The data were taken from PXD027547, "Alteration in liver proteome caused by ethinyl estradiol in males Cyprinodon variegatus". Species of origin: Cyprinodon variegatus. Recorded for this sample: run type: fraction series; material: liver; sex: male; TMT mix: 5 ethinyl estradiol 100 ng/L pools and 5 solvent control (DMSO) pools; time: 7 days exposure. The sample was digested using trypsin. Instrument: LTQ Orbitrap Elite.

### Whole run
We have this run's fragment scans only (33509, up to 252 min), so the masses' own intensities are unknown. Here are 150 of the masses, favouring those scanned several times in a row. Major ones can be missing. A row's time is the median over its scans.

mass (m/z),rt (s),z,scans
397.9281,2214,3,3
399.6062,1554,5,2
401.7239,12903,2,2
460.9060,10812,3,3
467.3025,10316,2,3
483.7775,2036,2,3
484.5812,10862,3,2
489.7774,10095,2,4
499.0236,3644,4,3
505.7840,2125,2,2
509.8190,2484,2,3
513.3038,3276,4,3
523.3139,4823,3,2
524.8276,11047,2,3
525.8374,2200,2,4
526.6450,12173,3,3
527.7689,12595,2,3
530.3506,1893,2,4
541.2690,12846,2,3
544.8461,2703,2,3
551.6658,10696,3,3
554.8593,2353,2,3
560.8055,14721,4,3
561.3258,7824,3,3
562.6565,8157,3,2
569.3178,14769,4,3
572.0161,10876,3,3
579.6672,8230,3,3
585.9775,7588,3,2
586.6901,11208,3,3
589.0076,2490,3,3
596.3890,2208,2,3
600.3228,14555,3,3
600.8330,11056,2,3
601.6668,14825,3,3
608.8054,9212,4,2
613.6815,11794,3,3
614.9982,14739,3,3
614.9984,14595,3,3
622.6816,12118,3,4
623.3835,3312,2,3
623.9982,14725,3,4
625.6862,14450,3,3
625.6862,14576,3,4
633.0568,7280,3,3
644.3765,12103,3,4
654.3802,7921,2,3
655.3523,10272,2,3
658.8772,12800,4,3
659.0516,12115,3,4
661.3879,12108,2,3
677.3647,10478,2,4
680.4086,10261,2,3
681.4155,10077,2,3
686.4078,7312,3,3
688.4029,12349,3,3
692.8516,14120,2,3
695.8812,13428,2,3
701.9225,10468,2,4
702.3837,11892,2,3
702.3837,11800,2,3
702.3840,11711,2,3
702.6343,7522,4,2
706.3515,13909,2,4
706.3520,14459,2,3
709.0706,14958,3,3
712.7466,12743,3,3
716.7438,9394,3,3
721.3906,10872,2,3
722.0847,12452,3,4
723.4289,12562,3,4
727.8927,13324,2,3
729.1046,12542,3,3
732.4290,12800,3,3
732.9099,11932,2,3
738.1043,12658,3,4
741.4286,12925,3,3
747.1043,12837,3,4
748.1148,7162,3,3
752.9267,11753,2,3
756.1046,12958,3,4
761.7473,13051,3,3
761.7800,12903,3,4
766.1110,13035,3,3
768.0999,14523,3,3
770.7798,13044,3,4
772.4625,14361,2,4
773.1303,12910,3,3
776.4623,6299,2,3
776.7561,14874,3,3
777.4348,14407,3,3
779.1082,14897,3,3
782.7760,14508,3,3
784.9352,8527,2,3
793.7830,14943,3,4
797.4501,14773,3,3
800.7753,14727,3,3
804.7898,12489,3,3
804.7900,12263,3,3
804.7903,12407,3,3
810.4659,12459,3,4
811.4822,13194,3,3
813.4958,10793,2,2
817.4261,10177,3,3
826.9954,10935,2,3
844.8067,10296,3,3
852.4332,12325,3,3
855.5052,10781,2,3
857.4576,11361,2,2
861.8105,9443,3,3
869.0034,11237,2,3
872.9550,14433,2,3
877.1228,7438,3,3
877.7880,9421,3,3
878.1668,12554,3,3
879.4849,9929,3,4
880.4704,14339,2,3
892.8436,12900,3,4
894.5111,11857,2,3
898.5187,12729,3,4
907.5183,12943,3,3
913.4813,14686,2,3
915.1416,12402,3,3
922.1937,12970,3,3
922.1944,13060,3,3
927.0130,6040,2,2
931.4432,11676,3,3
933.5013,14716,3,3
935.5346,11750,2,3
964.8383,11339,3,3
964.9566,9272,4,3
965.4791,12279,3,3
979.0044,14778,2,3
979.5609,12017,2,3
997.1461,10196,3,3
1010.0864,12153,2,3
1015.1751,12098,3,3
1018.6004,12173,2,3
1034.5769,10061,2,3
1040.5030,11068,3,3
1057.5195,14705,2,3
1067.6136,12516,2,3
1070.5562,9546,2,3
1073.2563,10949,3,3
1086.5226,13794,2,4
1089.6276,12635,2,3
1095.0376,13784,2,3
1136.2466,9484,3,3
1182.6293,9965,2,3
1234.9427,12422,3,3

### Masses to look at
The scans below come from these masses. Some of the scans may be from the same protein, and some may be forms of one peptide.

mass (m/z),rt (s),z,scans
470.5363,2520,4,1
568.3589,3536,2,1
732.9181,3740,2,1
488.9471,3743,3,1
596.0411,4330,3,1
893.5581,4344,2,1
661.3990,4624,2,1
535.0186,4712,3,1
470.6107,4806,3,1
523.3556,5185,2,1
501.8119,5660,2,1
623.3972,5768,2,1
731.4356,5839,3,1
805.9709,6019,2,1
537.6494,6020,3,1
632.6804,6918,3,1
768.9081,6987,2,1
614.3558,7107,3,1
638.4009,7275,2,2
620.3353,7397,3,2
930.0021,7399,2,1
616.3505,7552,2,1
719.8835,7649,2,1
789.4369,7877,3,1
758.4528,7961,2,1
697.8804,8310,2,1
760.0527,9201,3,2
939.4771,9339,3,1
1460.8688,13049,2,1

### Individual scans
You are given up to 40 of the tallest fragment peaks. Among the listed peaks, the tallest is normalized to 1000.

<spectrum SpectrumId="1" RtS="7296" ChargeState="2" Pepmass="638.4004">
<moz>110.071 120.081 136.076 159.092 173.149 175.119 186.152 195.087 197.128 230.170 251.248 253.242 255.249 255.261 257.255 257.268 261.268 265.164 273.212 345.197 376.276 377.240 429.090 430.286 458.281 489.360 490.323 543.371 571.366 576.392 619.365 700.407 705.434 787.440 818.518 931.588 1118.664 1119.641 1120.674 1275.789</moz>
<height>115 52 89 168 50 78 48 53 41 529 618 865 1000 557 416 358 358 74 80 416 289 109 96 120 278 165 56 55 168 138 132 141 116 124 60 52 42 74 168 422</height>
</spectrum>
Peak labels:
376.276	y1 +K[+229.1629]
489.360	y2 +L
576.392	y3 +S
705.434	y4 +E
818.518	y5 +I
345.197	b1 +[+229.1629]-D
458.281	b2 +L
571.366	b3 +I
700.407	b4 +E
787.440	b5 +S
430.286	a2
543.371	a3
1275.789	precursor
230.170	tag ion
Proposed peptide: [+229.1629]-DLIESLK[+229.1629] [good]

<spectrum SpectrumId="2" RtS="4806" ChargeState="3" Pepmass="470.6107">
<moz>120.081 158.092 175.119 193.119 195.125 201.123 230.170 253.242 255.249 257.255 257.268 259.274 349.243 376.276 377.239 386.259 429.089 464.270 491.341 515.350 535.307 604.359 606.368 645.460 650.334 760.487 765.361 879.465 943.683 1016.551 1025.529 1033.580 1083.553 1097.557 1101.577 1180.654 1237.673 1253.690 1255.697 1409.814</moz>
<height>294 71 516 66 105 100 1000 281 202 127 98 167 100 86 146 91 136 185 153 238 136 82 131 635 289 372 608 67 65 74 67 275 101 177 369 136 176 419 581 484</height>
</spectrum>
Peak labels:
175.119	y1 +R
645.460	y3 +IK[+229.1629]
760.487	y4 +D
1033.580	y7 +SAD
377.239	b1 +[+229.1629]-F
464.270	b2 +S
535.307	b3 +A
650.334	b4 +D
765.361	b5 +D
158.092	y1-17
515.350	y2-17
1016.551	y7-17
349.243	a1
1409.814	precursor
120.081	Imm-F
230.170	tag ion
Proposed peptide: [+229.1629]-FSADDIK[+229.1629]R [firm]

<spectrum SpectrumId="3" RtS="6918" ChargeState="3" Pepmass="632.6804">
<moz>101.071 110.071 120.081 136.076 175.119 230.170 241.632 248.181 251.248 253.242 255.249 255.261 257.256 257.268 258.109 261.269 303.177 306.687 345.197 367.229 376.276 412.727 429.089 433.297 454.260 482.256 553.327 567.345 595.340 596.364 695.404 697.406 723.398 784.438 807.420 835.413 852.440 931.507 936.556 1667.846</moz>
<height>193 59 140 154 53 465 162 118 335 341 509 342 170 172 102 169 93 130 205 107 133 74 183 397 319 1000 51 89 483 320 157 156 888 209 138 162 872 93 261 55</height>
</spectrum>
Peak labels:
376.276	y1 +K[+229.1629]
433.297	y2 +G
596.364	y3 +Y
697.406	y4 +T
784.438	y5 +S
931.507	y6 +F
345.197	b1 +[+229.1629]-D
482.256	b2 +H
241.632	b2^2
595.340	b3 +I
723.398	b4 +Q
852.440	b5 +E
835.413	b5-17
454.260	a2
567.345	a3
695.404	a4
258.109	int. QE
101.071	Imm-Q
110.071	Imm-H
120.081	Imm-F
136.076	Imm-Y
230.170	tag ion
Proposed peptide: [+229.1629]-DHIQEIFSTYGK[+229.1629] [firm]

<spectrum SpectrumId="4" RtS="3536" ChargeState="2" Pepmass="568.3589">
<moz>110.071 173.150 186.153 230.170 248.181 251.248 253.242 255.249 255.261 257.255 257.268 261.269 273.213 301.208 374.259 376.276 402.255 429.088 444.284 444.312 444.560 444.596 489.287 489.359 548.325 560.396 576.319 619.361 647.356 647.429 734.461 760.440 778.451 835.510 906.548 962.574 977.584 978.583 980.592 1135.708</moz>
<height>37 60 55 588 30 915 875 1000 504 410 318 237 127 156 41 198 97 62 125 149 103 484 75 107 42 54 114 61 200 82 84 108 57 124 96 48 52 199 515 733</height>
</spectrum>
Peak labels:
376.276	y1 +K[+229.1629]
489.359	y2 +L
560.396	y3 +A
647.429	y4 +S
734.461	y5 +S
835.510	y6 +T
301.208	b1 +[+229.1629]-A
402.255	b2 +T
489.287	b3 +S
576.319	b4 +S
647.356	b5 +A
760.440	b6 +L
273.213	a1
374.259	a2
548.325	a4
619.361	a5
1135.708	precursor
230.170	tag ion
Proposed peptide: [+229.1629]-ATSSALK[+229.1629] [firm]

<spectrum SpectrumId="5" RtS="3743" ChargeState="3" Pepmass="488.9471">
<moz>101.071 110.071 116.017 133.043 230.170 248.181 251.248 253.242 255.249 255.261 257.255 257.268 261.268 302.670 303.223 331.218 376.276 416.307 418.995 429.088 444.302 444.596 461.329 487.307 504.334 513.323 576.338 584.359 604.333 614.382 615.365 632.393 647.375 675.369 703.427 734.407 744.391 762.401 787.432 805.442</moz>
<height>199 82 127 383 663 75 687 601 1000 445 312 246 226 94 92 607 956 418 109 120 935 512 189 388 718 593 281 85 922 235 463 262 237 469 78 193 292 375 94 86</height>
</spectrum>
Peak labels:
376.276	y1 +K[+229.1629]
504.334	y2 +Q
632.393	y3 +Q
703.427	y4 +A
331.218	b1 +[+229.1629]-T
444.302	b2 +I
604.333	b3 +C[+57.0215]
675.369	b4 +A
762.401	b5 +S
487.307	y2-17
614.382	y3-18
615.365	y3-17
744.391	b5-18
303.223	a1
416.307	a2
576.338	a3
647.375	a4
734.407	a5
101.071	Imm-Q
133.043	Imm-C(cam)
230.170	tag ion
Proposed peptide: [+229.1629]-TIC[+57.0215]ASAQQK[+229.1629] [firm]

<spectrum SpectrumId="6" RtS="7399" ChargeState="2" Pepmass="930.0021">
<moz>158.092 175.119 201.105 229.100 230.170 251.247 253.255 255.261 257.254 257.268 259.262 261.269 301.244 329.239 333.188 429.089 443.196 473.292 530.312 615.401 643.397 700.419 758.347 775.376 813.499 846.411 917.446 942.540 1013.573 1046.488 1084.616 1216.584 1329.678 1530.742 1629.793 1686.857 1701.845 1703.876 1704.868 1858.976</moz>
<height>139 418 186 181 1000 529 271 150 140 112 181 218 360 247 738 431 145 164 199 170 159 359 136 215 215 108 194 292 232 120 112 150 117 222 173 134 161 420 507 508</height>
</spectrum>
Peak labels:
175.119	y1 +R
333.188	y3 +SA
775.376	y7
846.411	y8 +A
917.446	y9 +A
1046.488	y10 +E
1216.584	y12 +GL
1329.678	y13 +L
1530.742	y16 +GSG
329.239	b1 +[+229.1629]-V
473.292	b3 +GS
530.312	b4 +G
643.397	b5 +L
700.419	b6 +G
813.499	b7 +L
942.540	b8 +E
1013.573	b9 +A
1084.616	b10 +A
158.092	y1-17
758.347	y7-17
301.244	a1
615.401	a5
1858.976	precursor
201.105	int. PM-28
229.100	int. PM
443.196	int. PMVD
230.170	tag ion
Proposed peptide: [+229.1629]-VGSGLGLEAAPMVDSAR [firm]

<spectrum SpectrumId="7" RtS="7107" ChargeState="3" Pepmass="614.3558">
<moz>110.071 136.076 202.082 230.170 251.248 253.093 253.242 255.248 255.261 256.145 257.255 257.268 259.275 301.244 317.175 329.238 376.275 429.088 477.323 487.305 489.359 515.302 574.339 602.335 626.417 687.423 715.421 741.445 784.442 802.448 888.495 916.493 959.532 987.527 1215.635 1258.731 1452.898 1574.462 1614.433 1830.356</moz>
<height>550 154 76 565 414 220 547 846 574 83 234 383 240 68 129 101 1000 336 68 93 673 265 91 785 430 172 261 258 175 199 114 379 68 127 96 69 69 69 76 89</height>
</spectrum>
Peak labels:
376.275	y1 +K[+229.1629]
489.359	y2 +I
626.417	y3 +H
741.445	y4 +D
329.238	b1 +[+229.1629]-V
515.302	b3 +GE
602.335	b4 +S
715.421	b5 +L
802.448	b6 +S
916.493	b7 +N
987.527	b8 +A
1215.635	b10 +ID
784.442	b6-18
301.244	a1
487.305	a3
574.339	a4
687.423	a5
888.495	a7
959.532	a8
202.082	int. SN
253.093	int. DH
110.071	Imm-H
230.170	tag ion
Proposed peptide: [+229.1629]-VGESLSNAIDHIK[+229.1629] [firm]

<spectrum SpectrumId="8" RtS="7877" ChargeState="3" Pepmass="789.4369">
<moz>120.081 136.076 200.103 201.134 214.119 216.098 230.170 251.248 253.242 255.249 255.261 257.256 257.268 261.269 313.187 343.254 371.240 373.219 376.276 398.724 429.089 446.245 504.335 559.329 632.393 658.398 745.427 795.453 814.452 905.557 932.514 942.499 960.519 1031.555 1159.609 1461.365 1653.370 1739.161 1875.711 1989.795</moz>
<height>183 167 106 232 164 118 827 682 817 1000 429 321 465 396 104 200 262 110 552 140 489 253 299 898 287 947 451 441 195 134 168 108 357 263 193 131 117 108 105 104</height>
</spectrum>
Peak labels:
376.276	y1 +K[+229.1629]
504.335	y2 +Q
632.393	y3 +Q
795.453	y4 +Y
446.245	b2 +[+229.1629]-TD
559.329	b3 +L
658.398	b4 +V
745.427	b5 +S
960.519	b7 +SQ
1031.555	b8 +A
1159.609	b9 +Q
814.452	b6-18
200.103	int. QA
216.098	int. SQ
313.187	int. AQL
136.076	Imm-Y
230.170	tag ion
Proposed peptide: [+229.1629]-TDLVSSQAQLAEVYQQK[+229.1629] [firm]

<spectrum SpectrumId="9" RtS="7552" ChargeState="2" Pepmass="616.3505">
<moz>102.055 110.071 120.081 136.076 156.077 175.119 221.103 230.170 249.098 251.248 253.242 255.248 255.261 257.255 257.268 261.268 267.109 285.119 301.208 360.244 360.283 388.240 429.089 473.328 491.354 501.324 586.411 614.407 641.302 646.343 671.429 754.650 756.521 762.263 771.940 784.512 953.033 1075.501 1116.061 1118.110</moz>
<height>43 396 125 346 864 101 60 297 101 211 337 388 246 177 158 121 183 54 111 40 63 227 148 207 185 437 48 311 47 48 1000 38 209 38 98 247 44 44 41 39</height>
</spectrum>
Peak labels:
156.077	y1 +H
285.119	y2 +E
301.208	b1 +[+229.1629]-A
388.240	b2 +S
501.324	b3 +L
614.407	b4 +L
671.429	b5 +G
784.512	b6 +L
267.109	y2-18
360.244	a2
473.328	a3
586.411	a4
756.521	a6
102.055	Imm-E
110.071	Imm-H
136.076	Imm-Y
230.170	tag ion
Proposed peptide: [+229.1629]-ASLLGLYEH [firm]

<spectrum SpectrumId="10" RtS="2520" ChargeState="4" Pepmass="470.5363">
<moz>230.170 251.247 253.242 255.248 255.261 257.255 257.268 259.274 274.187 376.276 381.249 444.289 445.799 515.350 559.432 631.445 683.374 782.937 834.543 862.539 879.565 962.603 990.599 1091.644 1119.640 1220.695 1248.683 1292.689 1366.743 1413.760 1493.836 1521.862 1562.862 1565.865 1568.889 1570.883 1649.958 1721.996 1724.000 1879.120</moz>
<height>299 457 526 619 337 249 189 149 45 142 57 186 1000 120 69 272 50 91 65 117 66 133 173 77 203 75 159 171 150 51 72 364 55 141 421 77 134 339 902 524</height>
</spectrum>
Peak labels:
376.276	y1 +K[+229.1629]
631.445	y3 +VR
1292.689	y9
381.249	b3^2 +[+229.1629]-K[+229.1629]SS
862.539	b4 +T
990.599	b5 +Q
1119.640	b6 +E
1248.683	b7 +E
515.350	y2-17
559.432	a1
834.543	a4
962.603	a5
1091.644	a6
1220.695	a7
1879.120	precursor
230.170	tag ion
Proposed peptide: [+229.1629]-K[+229.1629]SSTQEEVRK[+229.1629] [firm]

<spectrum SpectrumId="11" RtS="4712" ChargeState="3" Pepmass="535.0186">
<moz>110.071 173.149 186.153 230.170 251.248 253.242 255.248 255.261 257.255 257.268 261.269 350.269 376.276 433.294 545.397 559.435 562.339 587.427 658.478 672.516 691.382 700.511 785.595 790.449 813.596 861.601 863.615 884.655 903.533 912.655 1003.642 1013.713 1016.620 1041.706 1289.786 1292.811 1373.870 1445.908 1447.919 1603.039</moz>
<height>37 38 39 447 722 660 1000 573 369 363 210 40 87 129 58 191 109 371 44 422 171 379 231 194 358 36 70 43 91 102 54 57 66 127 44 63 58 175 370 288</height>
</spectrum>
Peak labels:
376.276	y1 +K[+229.1629]
433.294	y2 +G
562.339	y3 +E
691.382	y4 +E
790.449	y5 +V
903.533	y6 +I
1016.620	y7 +I
587.427	b1 +[+229.1629]-K[+229.1629]
700.511	b2 +I
813.596	b3 +I
912.655	b4 +V
1041.706	b5 +E
559.435	a1
672.516	a2
785.595	a3
1013.713	a5
1603.039	precursor
230.170	tag ion
Proposed peptide: [+229.1629]-K[+229.1629]IIVEEGK[+229.1629] [firm]

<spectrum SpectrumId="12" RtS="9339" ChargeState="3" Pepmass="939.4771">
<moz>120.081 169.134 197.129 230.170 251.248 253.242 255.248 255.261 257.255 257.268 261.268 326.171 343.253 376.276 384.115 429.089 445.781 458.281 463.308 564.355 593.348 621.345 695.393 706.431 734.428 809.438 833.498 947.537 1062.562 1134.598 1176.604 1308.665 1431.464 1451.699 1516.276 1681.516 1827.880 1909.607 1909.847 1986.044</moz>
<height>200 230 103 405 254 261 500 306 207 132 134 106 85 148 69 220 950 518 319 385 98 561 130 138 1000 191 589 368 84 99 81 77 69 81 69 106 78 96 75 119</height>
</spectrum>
Peak labels:
376.276	y1 +K[+229.1629]
463.308	y2 +S
564.355	y3 +T
695.393	y4 +M
809.438	y5 +N
1134.598	y8 +PVE
1308.665	y10 +SS
343.253	b1 +[+229.1629]-I
458.281	b2 +D
621.345	b3 +Y
734.428	b4 +L
833.498	b5 +V
947.537	b6 +N
1062.562	b7 +N[+0.9840]
1176.604	b9 +GG
593.348	a3
706.431	a4
169.134	int. PV-28
197.129	int. PV
326.171	int. PVE
120.081	Imm-F
230.170	tag ion
Proposed peptide: [+229.1629]-IDYLVNN[+0.9840]GGGQFSSPVENMTSK[+229.1629] [good]

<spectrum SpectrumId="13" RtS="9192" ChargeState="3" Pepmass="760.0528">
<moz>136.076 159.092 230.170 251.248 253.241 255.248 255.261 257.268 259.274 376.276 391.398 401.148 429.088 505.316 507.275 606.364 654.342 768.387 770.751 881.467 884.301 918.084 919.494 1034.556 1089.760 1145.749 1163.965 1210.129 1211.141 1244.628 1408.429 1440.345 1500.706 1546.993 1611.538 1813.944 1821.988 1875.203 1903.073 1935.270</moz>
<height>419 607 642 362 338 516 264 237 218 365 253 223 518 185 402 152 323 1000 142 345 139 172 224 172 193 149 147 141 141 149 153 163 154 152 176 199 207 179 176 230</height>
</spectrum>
Peak labels:
376.276	y1 +K[+229.1629]
505.316	y2 +E
606.364	y3 +T
919.494	y6 +PTD
507.275	b2 +[+229.1629]-YN
654.342	b3 +F
768.387	b4 +N
881.467	b5 +I
136.076	Imm-Y
159.092	Imm-W
230.170	tag ion
Proposed peptide: [+229.1629]-YNFNIWYEPTDTEK[+229.1629] [firm]

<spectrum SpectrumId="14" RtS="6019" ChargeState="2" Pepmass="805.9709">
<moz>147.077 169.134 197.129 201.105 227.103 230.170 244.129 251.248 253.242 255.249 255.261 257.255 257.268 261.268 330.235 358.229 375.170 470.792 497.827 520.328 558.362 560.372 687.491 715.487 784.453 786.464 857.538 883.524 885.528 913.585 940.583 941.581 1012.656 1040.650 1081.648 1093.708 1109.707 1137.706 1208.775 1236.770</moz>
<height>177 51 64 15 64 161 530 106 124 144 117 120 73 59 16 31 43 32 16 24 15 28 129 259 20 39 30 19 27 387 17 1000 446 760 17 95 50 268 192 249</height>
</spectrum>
Peak labels:
147.077	y1 +Q
244.129	y2 +P
375.170	y3 +M
358.229	b2 +[+229.1629]-GA
715.487	b3 +K[+229.1629]
941.581	b5 +PE
1040.650	b6 +V
1137.706	b7 +P
1236.770	b8 +V
227.103	y2-17
330.235	a2
687.491	a3
913.585	a5
1012.656	a6
1109.707	a7
1208.775	a8
169.134	int. VP-28
197.129	int. VP
230.170	tag ion
Proposed peptide: [+229.1629]-GAK[+229.1629]PEVPVMPQ [firm]

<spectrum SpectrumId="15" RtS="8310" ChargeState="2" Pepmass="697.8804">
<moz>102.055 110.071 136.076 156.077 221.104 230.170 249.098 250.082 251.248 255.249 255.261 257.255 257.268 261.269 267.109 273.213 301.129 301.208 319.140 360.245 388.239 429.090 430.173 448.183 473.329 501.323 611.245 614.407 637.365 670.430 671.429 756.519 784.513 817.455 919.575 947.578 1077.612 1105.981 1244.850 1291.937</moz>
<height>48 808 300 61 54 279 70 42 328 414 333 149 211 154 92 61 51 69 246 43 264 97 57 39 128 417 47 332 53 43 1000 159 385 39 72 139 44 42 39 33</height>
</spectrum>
Against scan 9, the neutral mass is about 163.06 Da heavier. Shared peaks include that scan's b1, b2, b3, b4, b5 and b6. Shifted by that mass: that scan's y1 to 319.140 (y2 here), y2 to 448.183 (y3 here).
Peak labels:
319.140	y2 +HY
448.183	y3 +E
611.245	y4 +Y
301.208	b1 +[+229.1629]-A
388.239	b2 +S
501.323	b3 +L
614.407	b4 +L
671.429	b5 +G
784.513	b6 +L
947.578	b7 +Y
301.129	y2-18
430.173	y3-18
273.213	a1
360.245	a2
473.329	a3
756.519	a6
249.098	int. EH-18
267.109	int. EH
102.055	Imm-E
110.071	Imm-H
136.076	Imm-Y
230.170	tag ion
Proposed peptide: [+229.1629]-ASLLGLYEHY [firm]

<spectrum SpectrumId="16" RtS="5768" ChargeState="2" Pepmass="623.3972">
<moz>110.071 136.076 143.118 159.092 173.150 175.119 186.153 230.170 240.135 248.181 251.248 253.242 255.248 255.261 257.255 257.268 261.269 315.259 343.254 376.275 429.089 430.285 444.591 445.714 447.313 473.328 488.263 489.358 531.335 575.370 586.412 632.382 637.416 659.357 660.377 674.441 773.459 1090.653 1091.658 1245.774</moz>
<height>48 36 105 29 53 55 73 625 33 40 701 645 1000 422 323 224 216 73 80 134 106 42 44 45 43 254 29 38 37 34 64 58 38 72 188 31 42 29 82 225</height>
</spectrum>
Peak labels:
376.275	y1 +K[+229.1629]
473.328	y2 +P
586.412	y3 +L
343.254	b1 +[+229.1629]-L
430.285	b2 +S
531.335	b3 +T
660.377	b4 +E
773.459	b5 +L
315.259	a1
632.382	a4
1245.774	precursor
230.170	tag ion
Proposed peptide: [+229.1629]-LSTELPK[+229.1629] [good]

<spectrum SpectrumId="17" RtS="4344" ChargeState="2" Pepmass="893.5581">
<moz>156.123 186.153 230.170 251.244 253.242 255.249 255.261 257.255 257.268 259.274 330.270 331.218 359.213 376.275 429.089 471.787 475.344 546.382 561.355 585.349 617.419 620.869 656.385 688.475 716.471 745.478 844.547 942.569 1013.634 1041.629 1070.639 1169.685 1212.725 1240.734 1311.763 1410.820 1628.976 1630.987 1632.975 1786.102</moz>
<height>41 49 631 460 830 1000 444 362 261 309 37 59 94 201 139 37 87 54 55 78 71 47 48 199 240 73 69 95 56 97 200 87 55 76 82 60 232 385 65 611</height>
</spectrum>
Peak labels:
376.275	y1 +K[+229.1629]
475.344	y2 +V
546.382	y3 +A
617.419	y4 +A
745.478	y5 +Q
844.547	y6 +V
1070.639	y8 +PE
359.213	b1 +[+229.1629]-E
716.471	b2 +K[+229.1629]
942.569	b4 +PE
1041.629	b5 +V
1169.685	b6 +Q
585.349	b6^2
1240.734	b7 +A
620.869	b7^2
1311.763	b8 +A
656.385	b8^2
331.218	a1
688.475	a2
1013.634	a5
1786.102	precursor
230.170	tag ion
Proposed peptide: [+229.1629]-EK[+229.1629]PEVQAAVK[+229.1629] [firm]

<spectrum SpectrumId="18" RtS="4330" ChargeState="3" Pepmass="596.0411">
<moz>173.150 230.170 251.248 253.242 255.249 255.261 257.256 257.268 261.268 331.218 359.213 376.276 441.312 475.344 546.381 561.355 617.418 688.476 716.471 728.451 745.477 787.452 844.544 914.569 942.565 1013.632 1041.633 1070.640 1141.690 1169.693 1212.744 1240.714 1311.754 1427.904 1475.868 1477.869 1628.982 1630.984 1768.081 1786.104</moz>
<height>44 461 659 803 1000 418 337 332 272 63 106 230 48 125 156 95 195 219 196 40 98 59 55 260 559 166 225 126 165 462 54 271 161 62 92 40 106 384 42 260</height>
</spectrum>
The same neutral mass as scan 17, in a different charge state and at about the same time. Shared peaks include scan 17's b6, y1, y2, y3, y4, y5, y6 and y8.
Peak labels:
376.276	y1 +K[+229.1629]
475.344	y2 +V
546.381	y3 +A
617.418	y4 +A
745.477	y5 +Q
844.544	y6 +V
1070.640	y8 +PE
1427.904	y9 +K[+229.1629]
359.213	b1 +[+229.1629]-E
716.471	b2 +K[+229.1629]
942.565	b4 +PE
1041.633	b5 +V
1169.693	b6 +Q
728.451	y5-17
331.218	a1
688.476	a2
914.569	a4
1141.690	a6
1786.104	precursor
230.170	tag ion
Proposed peptide: [+229.1629]-EK[+229.1629]PEVQAAVK[+229.1629] [firm]

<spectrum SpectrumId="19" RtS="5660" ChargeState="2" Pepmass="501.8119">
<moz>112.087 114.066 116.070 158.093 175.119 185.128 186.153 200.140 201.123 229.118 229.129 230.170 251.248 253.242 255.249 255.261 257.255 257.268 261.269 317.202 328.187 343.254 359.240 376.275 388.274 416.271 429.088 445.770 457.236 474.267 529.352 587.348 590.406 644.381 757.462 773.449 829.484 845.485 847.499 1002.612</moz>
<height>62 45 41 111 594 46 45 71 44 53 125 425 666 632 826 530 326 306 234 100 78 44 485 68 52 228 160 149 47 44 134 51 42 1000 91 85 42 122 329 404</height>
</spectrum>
Peak labels:
175.119	y1 +R
359.240	y3 +IA
474.267	y4 +D
587.348	y5 +L
317.202	b1 +[+229.1629]-S
416.271	b2 +V
529.352	b3 +L
644.381	b4 +D
757.462	b5 +I
158.093	y1-17
229.129	y2-17
457.236	y4-17
388.274	a2
1002.612	precursor
328.187	int. VLD
112.087	Imm-R-17
230.170	tag ion
Proposed peptide: [+229.1629]-SVLDIAR [firm]

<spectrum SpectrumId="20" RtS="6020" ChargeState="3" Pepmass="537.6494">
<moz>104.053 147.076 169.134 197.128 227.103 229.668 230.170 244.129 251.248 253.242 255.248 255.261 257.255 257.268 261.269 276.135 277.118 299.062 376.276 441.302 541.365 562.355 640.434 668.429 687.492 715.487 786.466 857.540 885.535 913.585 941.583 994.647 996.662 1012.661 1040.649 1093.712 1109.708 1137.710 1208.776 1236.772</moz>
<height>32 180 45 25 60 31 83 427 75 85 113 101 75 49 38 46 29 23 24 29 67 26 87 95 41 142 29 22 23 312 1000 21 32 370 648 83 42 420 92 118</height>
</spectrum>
The same neutral mass as scan 14, in a different charge state and at about the same time. Recurring here: scan 14's b3, b5, b6, b7, b8, y1 and y2.
Peak labels:
147.076	y1 +Q
244.129	y2 +P
715.487	b3 +[+229.1629]-GAK[+229.1629]
941.583	b5 +PE
1040.649	b6 +V
1137.710	b7 +P
1236.772	b8 +V
227.103	y2-17
687.492	a3
913.585	a5
1012.661	a6
1109.708	a7
1208.776	a8
169.134	int. VP-28
197.128	int. VP
104.053	Imm-M
230.170	tag ion
Proposed peptide: [+229.1629]-GAK[+229.1629]PEVPVMPQ [firm]

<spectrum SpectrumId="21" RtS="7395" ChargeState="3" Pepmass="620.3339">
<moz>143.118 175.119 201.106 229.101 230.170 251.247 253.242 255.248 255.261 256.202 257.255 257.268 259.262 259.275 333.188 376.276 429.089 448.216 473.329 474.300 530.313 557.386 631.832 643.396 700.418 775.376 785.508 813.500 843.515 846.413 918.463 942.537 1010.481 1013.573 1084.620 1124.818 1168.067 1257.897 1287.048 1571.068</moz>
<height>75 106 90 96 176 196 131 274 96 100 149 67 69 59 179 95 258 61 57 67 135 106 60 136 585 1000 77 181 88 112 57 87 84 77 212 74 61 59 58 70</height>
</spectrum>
Same neutral mass as scan 6, in a different charge state and at about the same time. Shared peaks include scan 6's b7, b8, b9, b10, y1, y3, y7 and y8.
Peak labels:
175.119	y1 +R
333.188	y3 +SA
448.216	y4 +D
775.376	y7 +PMV
846.413	y8 +A
530.313	b4
643.396	b5 +L
700.418	b6 +G
813.500	b7 +L
942.537	b8 +E
1013.573	b9 +A
1084.620	b10 +A
785.508	a7
201.106	int. PM-28
229.101	int. PM
230.170	tag ion
Proposed peptide: [+229.1629]-VGSGLGLEAAPMVDSAR [firm]

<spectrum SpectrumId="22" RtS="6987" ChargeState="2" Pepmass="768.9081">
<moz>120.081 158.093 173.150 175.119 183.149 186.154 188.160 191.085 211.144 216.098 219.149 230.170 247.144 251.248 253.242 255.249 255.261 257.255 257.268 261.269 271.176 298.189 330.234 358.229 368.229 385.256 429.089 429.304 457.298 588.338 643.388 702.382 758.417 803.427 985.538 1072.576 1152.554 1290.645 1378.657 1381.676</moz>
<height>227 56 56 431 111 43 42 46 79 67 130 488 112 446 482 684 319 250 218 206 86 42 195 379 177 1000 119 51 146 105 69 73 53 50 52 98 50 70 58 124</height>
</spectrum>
Peak labels:
175.119	y1 +R
385.256	y3 +PL
358.229	b1 +[+229.1629]-Q
457.298	b2 +V
588.338	b3 +M
702.382	b4 +N
803.427	b5 +T
1152.554	b8 +SFD
158.093	y1-17
271.176	y2-17
368.229	y3-17
330.234	a1
429.304	a2
183.149	int. PL-28
211.144	int. PL
216.098	int. NT
120.081	Imm-F
230.170	tag ion
Proposed peptide: [+229.1629]-QVMNTSFDPLR [firm]

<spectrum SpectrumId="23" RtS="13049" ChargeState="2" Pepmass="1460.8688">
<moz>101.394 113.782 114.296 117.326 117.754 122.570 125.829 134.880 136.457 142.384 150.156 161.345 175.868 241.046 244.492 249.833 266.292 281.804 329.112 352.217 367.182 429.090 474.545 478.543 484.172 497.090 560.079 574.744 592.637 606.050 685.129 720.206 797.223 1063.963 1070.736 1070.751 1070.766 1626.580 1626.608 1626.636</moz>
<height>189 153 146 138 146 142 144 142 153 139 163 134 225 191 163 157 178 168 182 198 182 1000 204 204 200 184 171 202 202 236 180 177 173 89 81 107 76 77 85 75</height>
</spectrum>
Peak labels: no ion series assigned
Proposed peptide: not identified

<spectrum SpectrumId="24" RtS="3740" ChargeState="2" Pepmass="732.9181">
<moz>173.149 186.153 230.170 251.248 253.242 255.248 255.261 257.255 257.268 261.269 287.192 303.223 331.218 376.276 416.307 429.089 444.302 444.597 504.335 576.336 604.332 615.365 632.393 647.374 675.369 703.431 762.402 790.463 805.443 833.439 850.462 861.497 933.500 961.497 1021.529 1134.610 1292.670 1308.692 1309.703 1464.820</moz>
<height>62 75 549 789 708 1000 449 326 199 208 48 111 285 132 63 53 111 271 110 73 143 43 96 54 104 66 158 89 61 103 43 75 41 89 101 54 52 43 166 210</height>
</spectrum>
The same neutral mass as scan 5, in a different charge state and at about the same time. The peaks in common include that scan's b2, b3, b4, b5, y1, y2, y3 and y4.
Peak labels:
376.276	y1 +K[+229.1629]
504.335	y2 +Q
632.393	y3 +Q
703.431	y4 +A
790.463	y5 +S
861.497	y6 +A
1021.529	y7 +C[+57.0215]
1134.610	y8 +I
331.218	b1 +[+229.1629]-T
444.302	b2 +I
604.332	b3 +C[+57.0215]
675.369	b4 +A
762.402	b5 +S
833.439	b6 +A
961.497	b7 +Q
615.365	y3-17
303.223	a1
416.307	a2
576.336	a3
647.374	a4
805.443	a6
933.500	a7
1464.820	precursor
230.170	tag ion
Proposed peptide: [+229.1629]-TIC[+57.0215]ASAQQK[+229.1629] [firm]

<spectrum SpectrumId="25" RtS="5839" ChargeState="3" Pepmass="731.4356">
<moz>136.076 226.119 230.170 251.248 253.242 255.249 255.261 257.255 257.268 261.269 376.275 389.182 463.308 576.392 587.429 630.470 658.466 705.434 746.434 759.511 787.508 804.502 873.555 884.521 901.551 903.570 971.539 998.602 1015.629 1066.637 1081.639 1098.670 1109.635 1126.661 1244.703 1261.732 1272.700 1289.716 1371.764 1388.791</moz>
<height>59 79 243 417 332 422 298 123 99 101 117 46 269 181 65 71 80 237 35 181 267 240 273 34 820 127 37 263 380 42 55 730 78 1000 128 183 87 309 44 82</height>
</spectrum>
Peak labels:
376.275	y1 +K[+229.1629]
463.308	y2 +S
576.392	y3 +L
705.434	y4 +E
804.502	y5 +V
903.570	y6 +V
1066.637	y7 +Y
587.429	b1 +[+229.1629]-K[+229.1629]
658.466	b2 +A
787.508	b3 +E
901.551	b4 +N
998.602	b5 +P
1126.661	b6 +Q
1289.716	b7 +Y
1388.791	b8 +V
884.521	b4-17
1109.635	b6-17
1272.700	b7-17
1371.764	b8-17
630.470	a2
759.511	a3
873.555	a4
1098.670	a6
1261.732	a7
226.119	int. PQ
389.182	int. PQY
136.076	Imm-Y
230.170	tag ion
Proposed peptide: [+229.1629]-K[+229.1629]AENPQYVVELSK[+229.1629] [firm]

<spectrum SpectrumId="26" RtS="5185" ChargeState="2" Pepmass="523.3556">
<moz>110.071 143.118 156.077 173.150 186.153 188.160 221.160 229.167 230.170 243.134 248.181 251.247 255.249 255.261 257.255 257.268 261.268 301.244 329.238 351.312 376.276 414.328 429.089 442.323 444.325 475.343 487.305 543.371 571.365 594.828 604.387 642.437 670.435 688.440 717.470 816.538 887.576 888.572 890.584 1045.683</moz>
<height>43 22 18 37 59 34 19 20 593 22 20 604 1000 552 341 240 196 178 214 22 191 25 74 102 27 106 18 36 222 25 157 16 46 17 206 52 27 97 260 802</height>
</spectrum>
Peak labels: no ion series assigned
Proposed peptide: unassigned

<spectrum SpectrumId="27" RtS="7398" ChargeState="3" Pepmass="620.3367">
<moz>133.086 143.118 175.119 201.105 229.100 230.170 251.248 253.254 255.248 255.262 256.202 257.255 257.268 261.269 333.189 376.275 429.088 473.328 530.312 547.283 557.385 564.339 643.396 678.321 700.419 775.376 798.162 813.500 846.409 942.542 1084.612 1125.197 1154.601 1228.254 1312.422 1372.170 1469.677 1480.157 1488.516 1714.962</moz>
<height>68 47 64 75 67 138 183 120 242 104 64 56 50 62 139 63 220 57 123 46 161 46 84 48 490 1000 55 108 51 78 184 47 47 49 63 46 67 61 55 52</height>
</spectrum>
Same neutral mass as scan 6, at another charge and at about the same time. The peaks in common include that scan's b6, b7, b8, b10, y1, y3, y7 and y8.
Peak labels:
175.119	y1 +R
333.189	y3 +SA
547.283	y5 +VD
678.321	y6 +M
775.376	y7 +P
846.409	y8 +A
530.312	b4
643.396	b5 +L
700.419	b6 +G
813.500	b7 +L
942.542	b8 +E
1084.612	b10 +AA
201.105	int. PM-28
229.100	int. PM
230.170	tag ion
Proposed peptide: [+229.1629]-VGSGLGLEAAPMVDSAR [firm]

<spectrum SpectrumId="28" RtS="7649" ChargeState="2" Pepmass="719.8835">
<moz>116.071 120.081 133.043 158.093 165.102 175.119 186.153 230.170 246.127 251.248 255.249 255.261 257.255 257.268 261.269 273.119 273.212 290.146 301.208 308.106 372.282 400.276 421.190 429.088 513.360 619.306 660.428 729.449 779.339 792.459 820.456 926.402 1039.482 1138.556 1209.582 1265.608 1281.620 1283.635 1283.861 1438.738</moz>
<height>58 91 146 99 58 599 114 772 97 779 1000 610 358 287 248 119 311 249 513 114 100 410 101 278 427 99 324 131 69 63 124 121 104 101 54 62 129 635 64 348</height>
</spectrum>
Peak labels:
175.119	y1 +R
290.146	y2 +D
619.306	y5 +LSE
779.339	y6 +C[+57.0215]
926.402	y7 +F
1039.482	y8 +L
1138.556	y9 +V
301.208	b1 +[+229.1629]-A
400.276	b2 +V
513.360	b3 +L
660.428	b4 +F
820.456	b5 +C[+57.0215]
158.093	y1-17
273.119	y2-17
273.212	a1
372.282	a2
792.459	a5
421.190	int. LFC[+57.0215]
120.081	Imm-F
133.043	Imm-C(cam)
230.170	tag ion
Proposed peptide: [+229.1629]-AVLFC[+57.0215]LSEDR [firm]

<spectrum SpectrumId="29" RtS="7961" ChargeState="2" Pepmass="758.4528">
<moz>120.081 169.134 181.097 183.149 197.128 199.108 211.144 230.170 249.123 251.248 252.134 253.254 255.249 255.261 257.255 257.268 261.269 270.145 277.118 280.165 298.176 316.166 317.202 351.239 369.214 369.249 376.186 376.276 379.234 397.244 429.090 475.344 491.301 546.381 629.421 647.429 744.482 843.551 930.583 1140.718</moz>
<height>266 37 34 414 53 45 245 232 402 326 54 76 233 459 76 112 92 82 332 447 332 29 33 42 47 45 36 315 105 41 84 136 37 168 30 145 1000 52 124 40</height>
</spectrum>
Peak labels:
376.276	y1 +K[+229.1629]
475.344	y2 +V
546.381	y3 +A
647.429	y4 +T
744.482	y5 +P
843.551	y6 +V
930.583	y7 +S
1140.718	y9 +PI
277.118	b2 +FE
376.186	b3 +V
629.421	y4-18
249.123	a2
169.134	int. VP-28
181.097	int. PT-18
183.149	int. PI-28
197.128	int. VP
199.108	int. PT
211.144	int. PI
252.134	int. PTA-18
270.145	int. PTA
280.165	int. PIS-18
298.176	int. PIS
369.214	int. VPTA
397.244	int. VPIS
120.081	Imm-F
230.170	tag ion
Proposed peptide: FEVPISVPTAVK[+229.1629] [firm]

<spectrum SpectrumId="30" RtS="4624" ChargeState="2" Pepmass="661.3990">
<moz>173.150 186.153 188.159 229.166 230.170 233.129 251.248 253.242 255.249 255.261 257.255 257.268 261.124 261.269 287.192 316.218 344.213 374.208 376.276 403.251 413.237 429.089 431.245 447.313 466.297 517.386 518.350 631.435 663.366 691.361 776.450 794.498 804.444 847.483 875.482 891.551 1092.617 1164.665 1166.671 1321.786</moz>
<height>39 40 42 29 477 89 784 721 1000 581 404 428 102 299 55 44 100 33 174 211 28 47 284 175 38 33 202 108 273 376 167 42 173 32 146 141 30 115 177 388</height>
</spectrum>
Peak labels:
376.276	y1 +K[+229.1629]
447.313	y2 +A
518.350	y3 +A
631.435	y4 +L
316.218	y4^2
794.498	y5 +Y
891.551	y6 +P
287.192	b1 +[+229.1629]-G
344.213	b2 +G
431.245	b3 +S
691.361	b5 +PY
804.444	b6 +L
875.482	b7 +A
413.237	b3-18
403.251	a3
663.366	a5
776.450	a6
847.483	a7
1321.786	precursor
374.208	int. PYL
230.170	tag ion
Proposed peptide: [+229.1629]-GGSPYLAAK[+229.1629] [tentative]; alternatively [+229.1629]-GGSPYIAAK[+229.1629] [tentative]
These differ only by I and L, which have the same mass.

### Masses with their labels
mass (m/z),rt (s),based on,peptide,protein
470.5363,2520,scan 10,[+229.1629]-K[+229.1629]SSTQEEVRK[+229.1629],Cofilin 2 (muscle) (A0A3Q2CLJ7)
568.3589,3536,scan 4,[+229.1629]-ATSSALK[+229.1629],Alpha glucosidase 2 (A0A3Q2D1K1)
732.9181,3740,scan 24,[+229.1629]-TIC[+57.0215]ASAQQK[+229.1629],Alpha glucosidase 2 (A0A3Q2D1K1)
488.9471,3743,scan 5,[+229.1629]-TIC[+57.0215]ASAQQK[+229.1629],Alpha glucosidase 2 (A0A3Q2D1K1)
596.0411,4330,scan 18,[+229.1629]-EK[+229.1629]PEVQAAVK[+229.1629],Apolipoprotein A-II (A0A3Q2DAA4)
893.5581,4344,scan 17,[+229.1629]-EK[+229.1629]PEVQAAVK[+229.1629],Apolipoprotein A-II (A0A3Q2DAA4)
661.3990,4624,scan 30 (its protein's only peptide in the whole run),[+229.1629]-GGSPYLAAK[+229.1629] (I or L uncertain),"DnaJ (Hsp40) homolog, subfamily C, member 15 (A0A3Q2FRZ5) (rests on one peptide)"
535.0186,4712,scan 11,[+229.1629]-K[+229.1629]IIVEEGK[+229.1629],Cofilin 2 (muscle) (A0A3Q2CLJ7)
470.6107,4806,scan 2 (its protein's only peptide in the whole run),[+229.1629]-FSADDIK[+229.1629]R,Myosin light chain 11 (A0A3Q2FSX3) (rests on one peptide)
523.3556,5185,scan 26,not assigned,-
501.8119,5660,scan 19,[+229.1629]-SVLDIAR,Zgc:136858 (A0A3Q2CQH3)
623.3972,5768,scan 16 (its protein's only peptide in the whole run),[+229.1629]-LSTELPK[+229.1629],NXPE3 (rests on one peptide)
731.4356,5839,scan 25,[+229.1629]-K[+229.1629]AENPQYVVELSK[+229.1629],Alpha glucosidase 2 (A0A3Q2D1K1)
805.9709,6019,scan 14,[+229.1629]-GAK[+229.1629]PEVPVMPQ,DNA-(apurinic or apyrimidinic site) lyase (A0A3Q2DY75)
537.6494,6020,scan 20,[+229.1629]-GAK[+229.1629]PEVPVMPQ,DNA-(apurinic or apyrimidinic site) lyase (A0A3Q2DY75)
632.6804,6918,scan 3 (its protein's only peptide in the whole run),[+229.1629]-DHIQEIFSTYGK[+229.1629],"RNA binding protein S1, serine-rich domain (A0A3Q2CTB4) (rests on one peptide)"
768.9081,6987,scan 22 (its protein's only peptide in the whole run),[+229.1629]-QVMNTSFDPLR,Lipase maturation factor (A0A3Q2D1I3) (rests on one peptide)
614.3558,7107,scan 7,[+229.1629]-VGESLSNAIDHIK[+229.1629],Apolipoprotein A-II (A0A3Q2DAA4)
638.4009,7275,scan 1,[+229.1629]-DLIESLK[+229.1629],Apolipoprotein A-II (A0A3Q2DAA4)
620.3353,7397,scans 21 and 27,[+229.1629]-VGSGLGLEAAPMVDSAR,Apolipoprotein A-II (A0A3Q2DAA4)
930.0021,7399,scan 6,[+229.1629]-VGSGLGLEAAPMVDSAR,Apolipoprotein A-II (A0A3Q2DAA4)
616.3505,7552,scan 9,[+229.1629]-ASLLGLYEH,Apolipoprotein A-II (A0A3Q2DAA4)
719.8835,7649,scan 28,[+229.1629]-AVLFC[+57.0215]LSEDR,Cofilin 2 (muscle) (A0A3Q2CLJ7)
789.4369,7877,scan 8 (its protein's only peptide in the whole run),[+229.1629]-TDLVSSQAQLAEVYQQK[+229.1629],Cingulin (A0A3Q2EKF1) (rests on one peptide)
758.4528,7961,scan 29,FEVPISVPTAVK[+229.1629],Alpha glucosidase 2 (A0A3Q2D1K1)
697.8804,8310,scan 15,[+229.1629]-ASLLGLYEHY,Apolipoprotein A-II (A0A3Q2DAA4)
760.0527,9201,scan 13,[+229.1629]-YNFNIWYEPTDTEK[+229.1629],Zgc:136858 (A0A3Q2CQH3)
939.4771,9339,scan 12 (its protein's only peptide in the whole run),[+229.1629]-IDYLVNN[+0.9840]GGGQFSSPVENMTSK[+229.1629],Peroxisomal trans-2-enoyl-CoA reductase (A0A3Q2E876) (rests on one peptide)
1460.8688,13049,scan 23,not assigned,-

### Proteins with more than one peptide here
- Scans 1, 6, 7, 9, 15, 17, 18, 21 and 27: 6 peptides of Apolipoprotein A-II (A0A3Q2DAA4). These scans cover residues 106-149 and 154-166 of its 176 residues.
- Scans 4, 5, 24, 25 and 29: 4 peptides of Alpha glucosidase 2 (A0A3Q2D1K1). These scans cover residues 228-252, 593-601 and 619-625 of its 971 residues.
- Scans 10, 11 and 28: 3 peptides of Cofilin 2 (muscle) (A0A3Q2CLJ7). These scans cover residues 22-31, 35-44 and 46-53 of its 166 residues.
- Scans 13 and 19: 2 peptides of Zgc:136858 (A0A3Q2CQH3). These scans cover residues 51-57 and 354-367 of its 447 residues.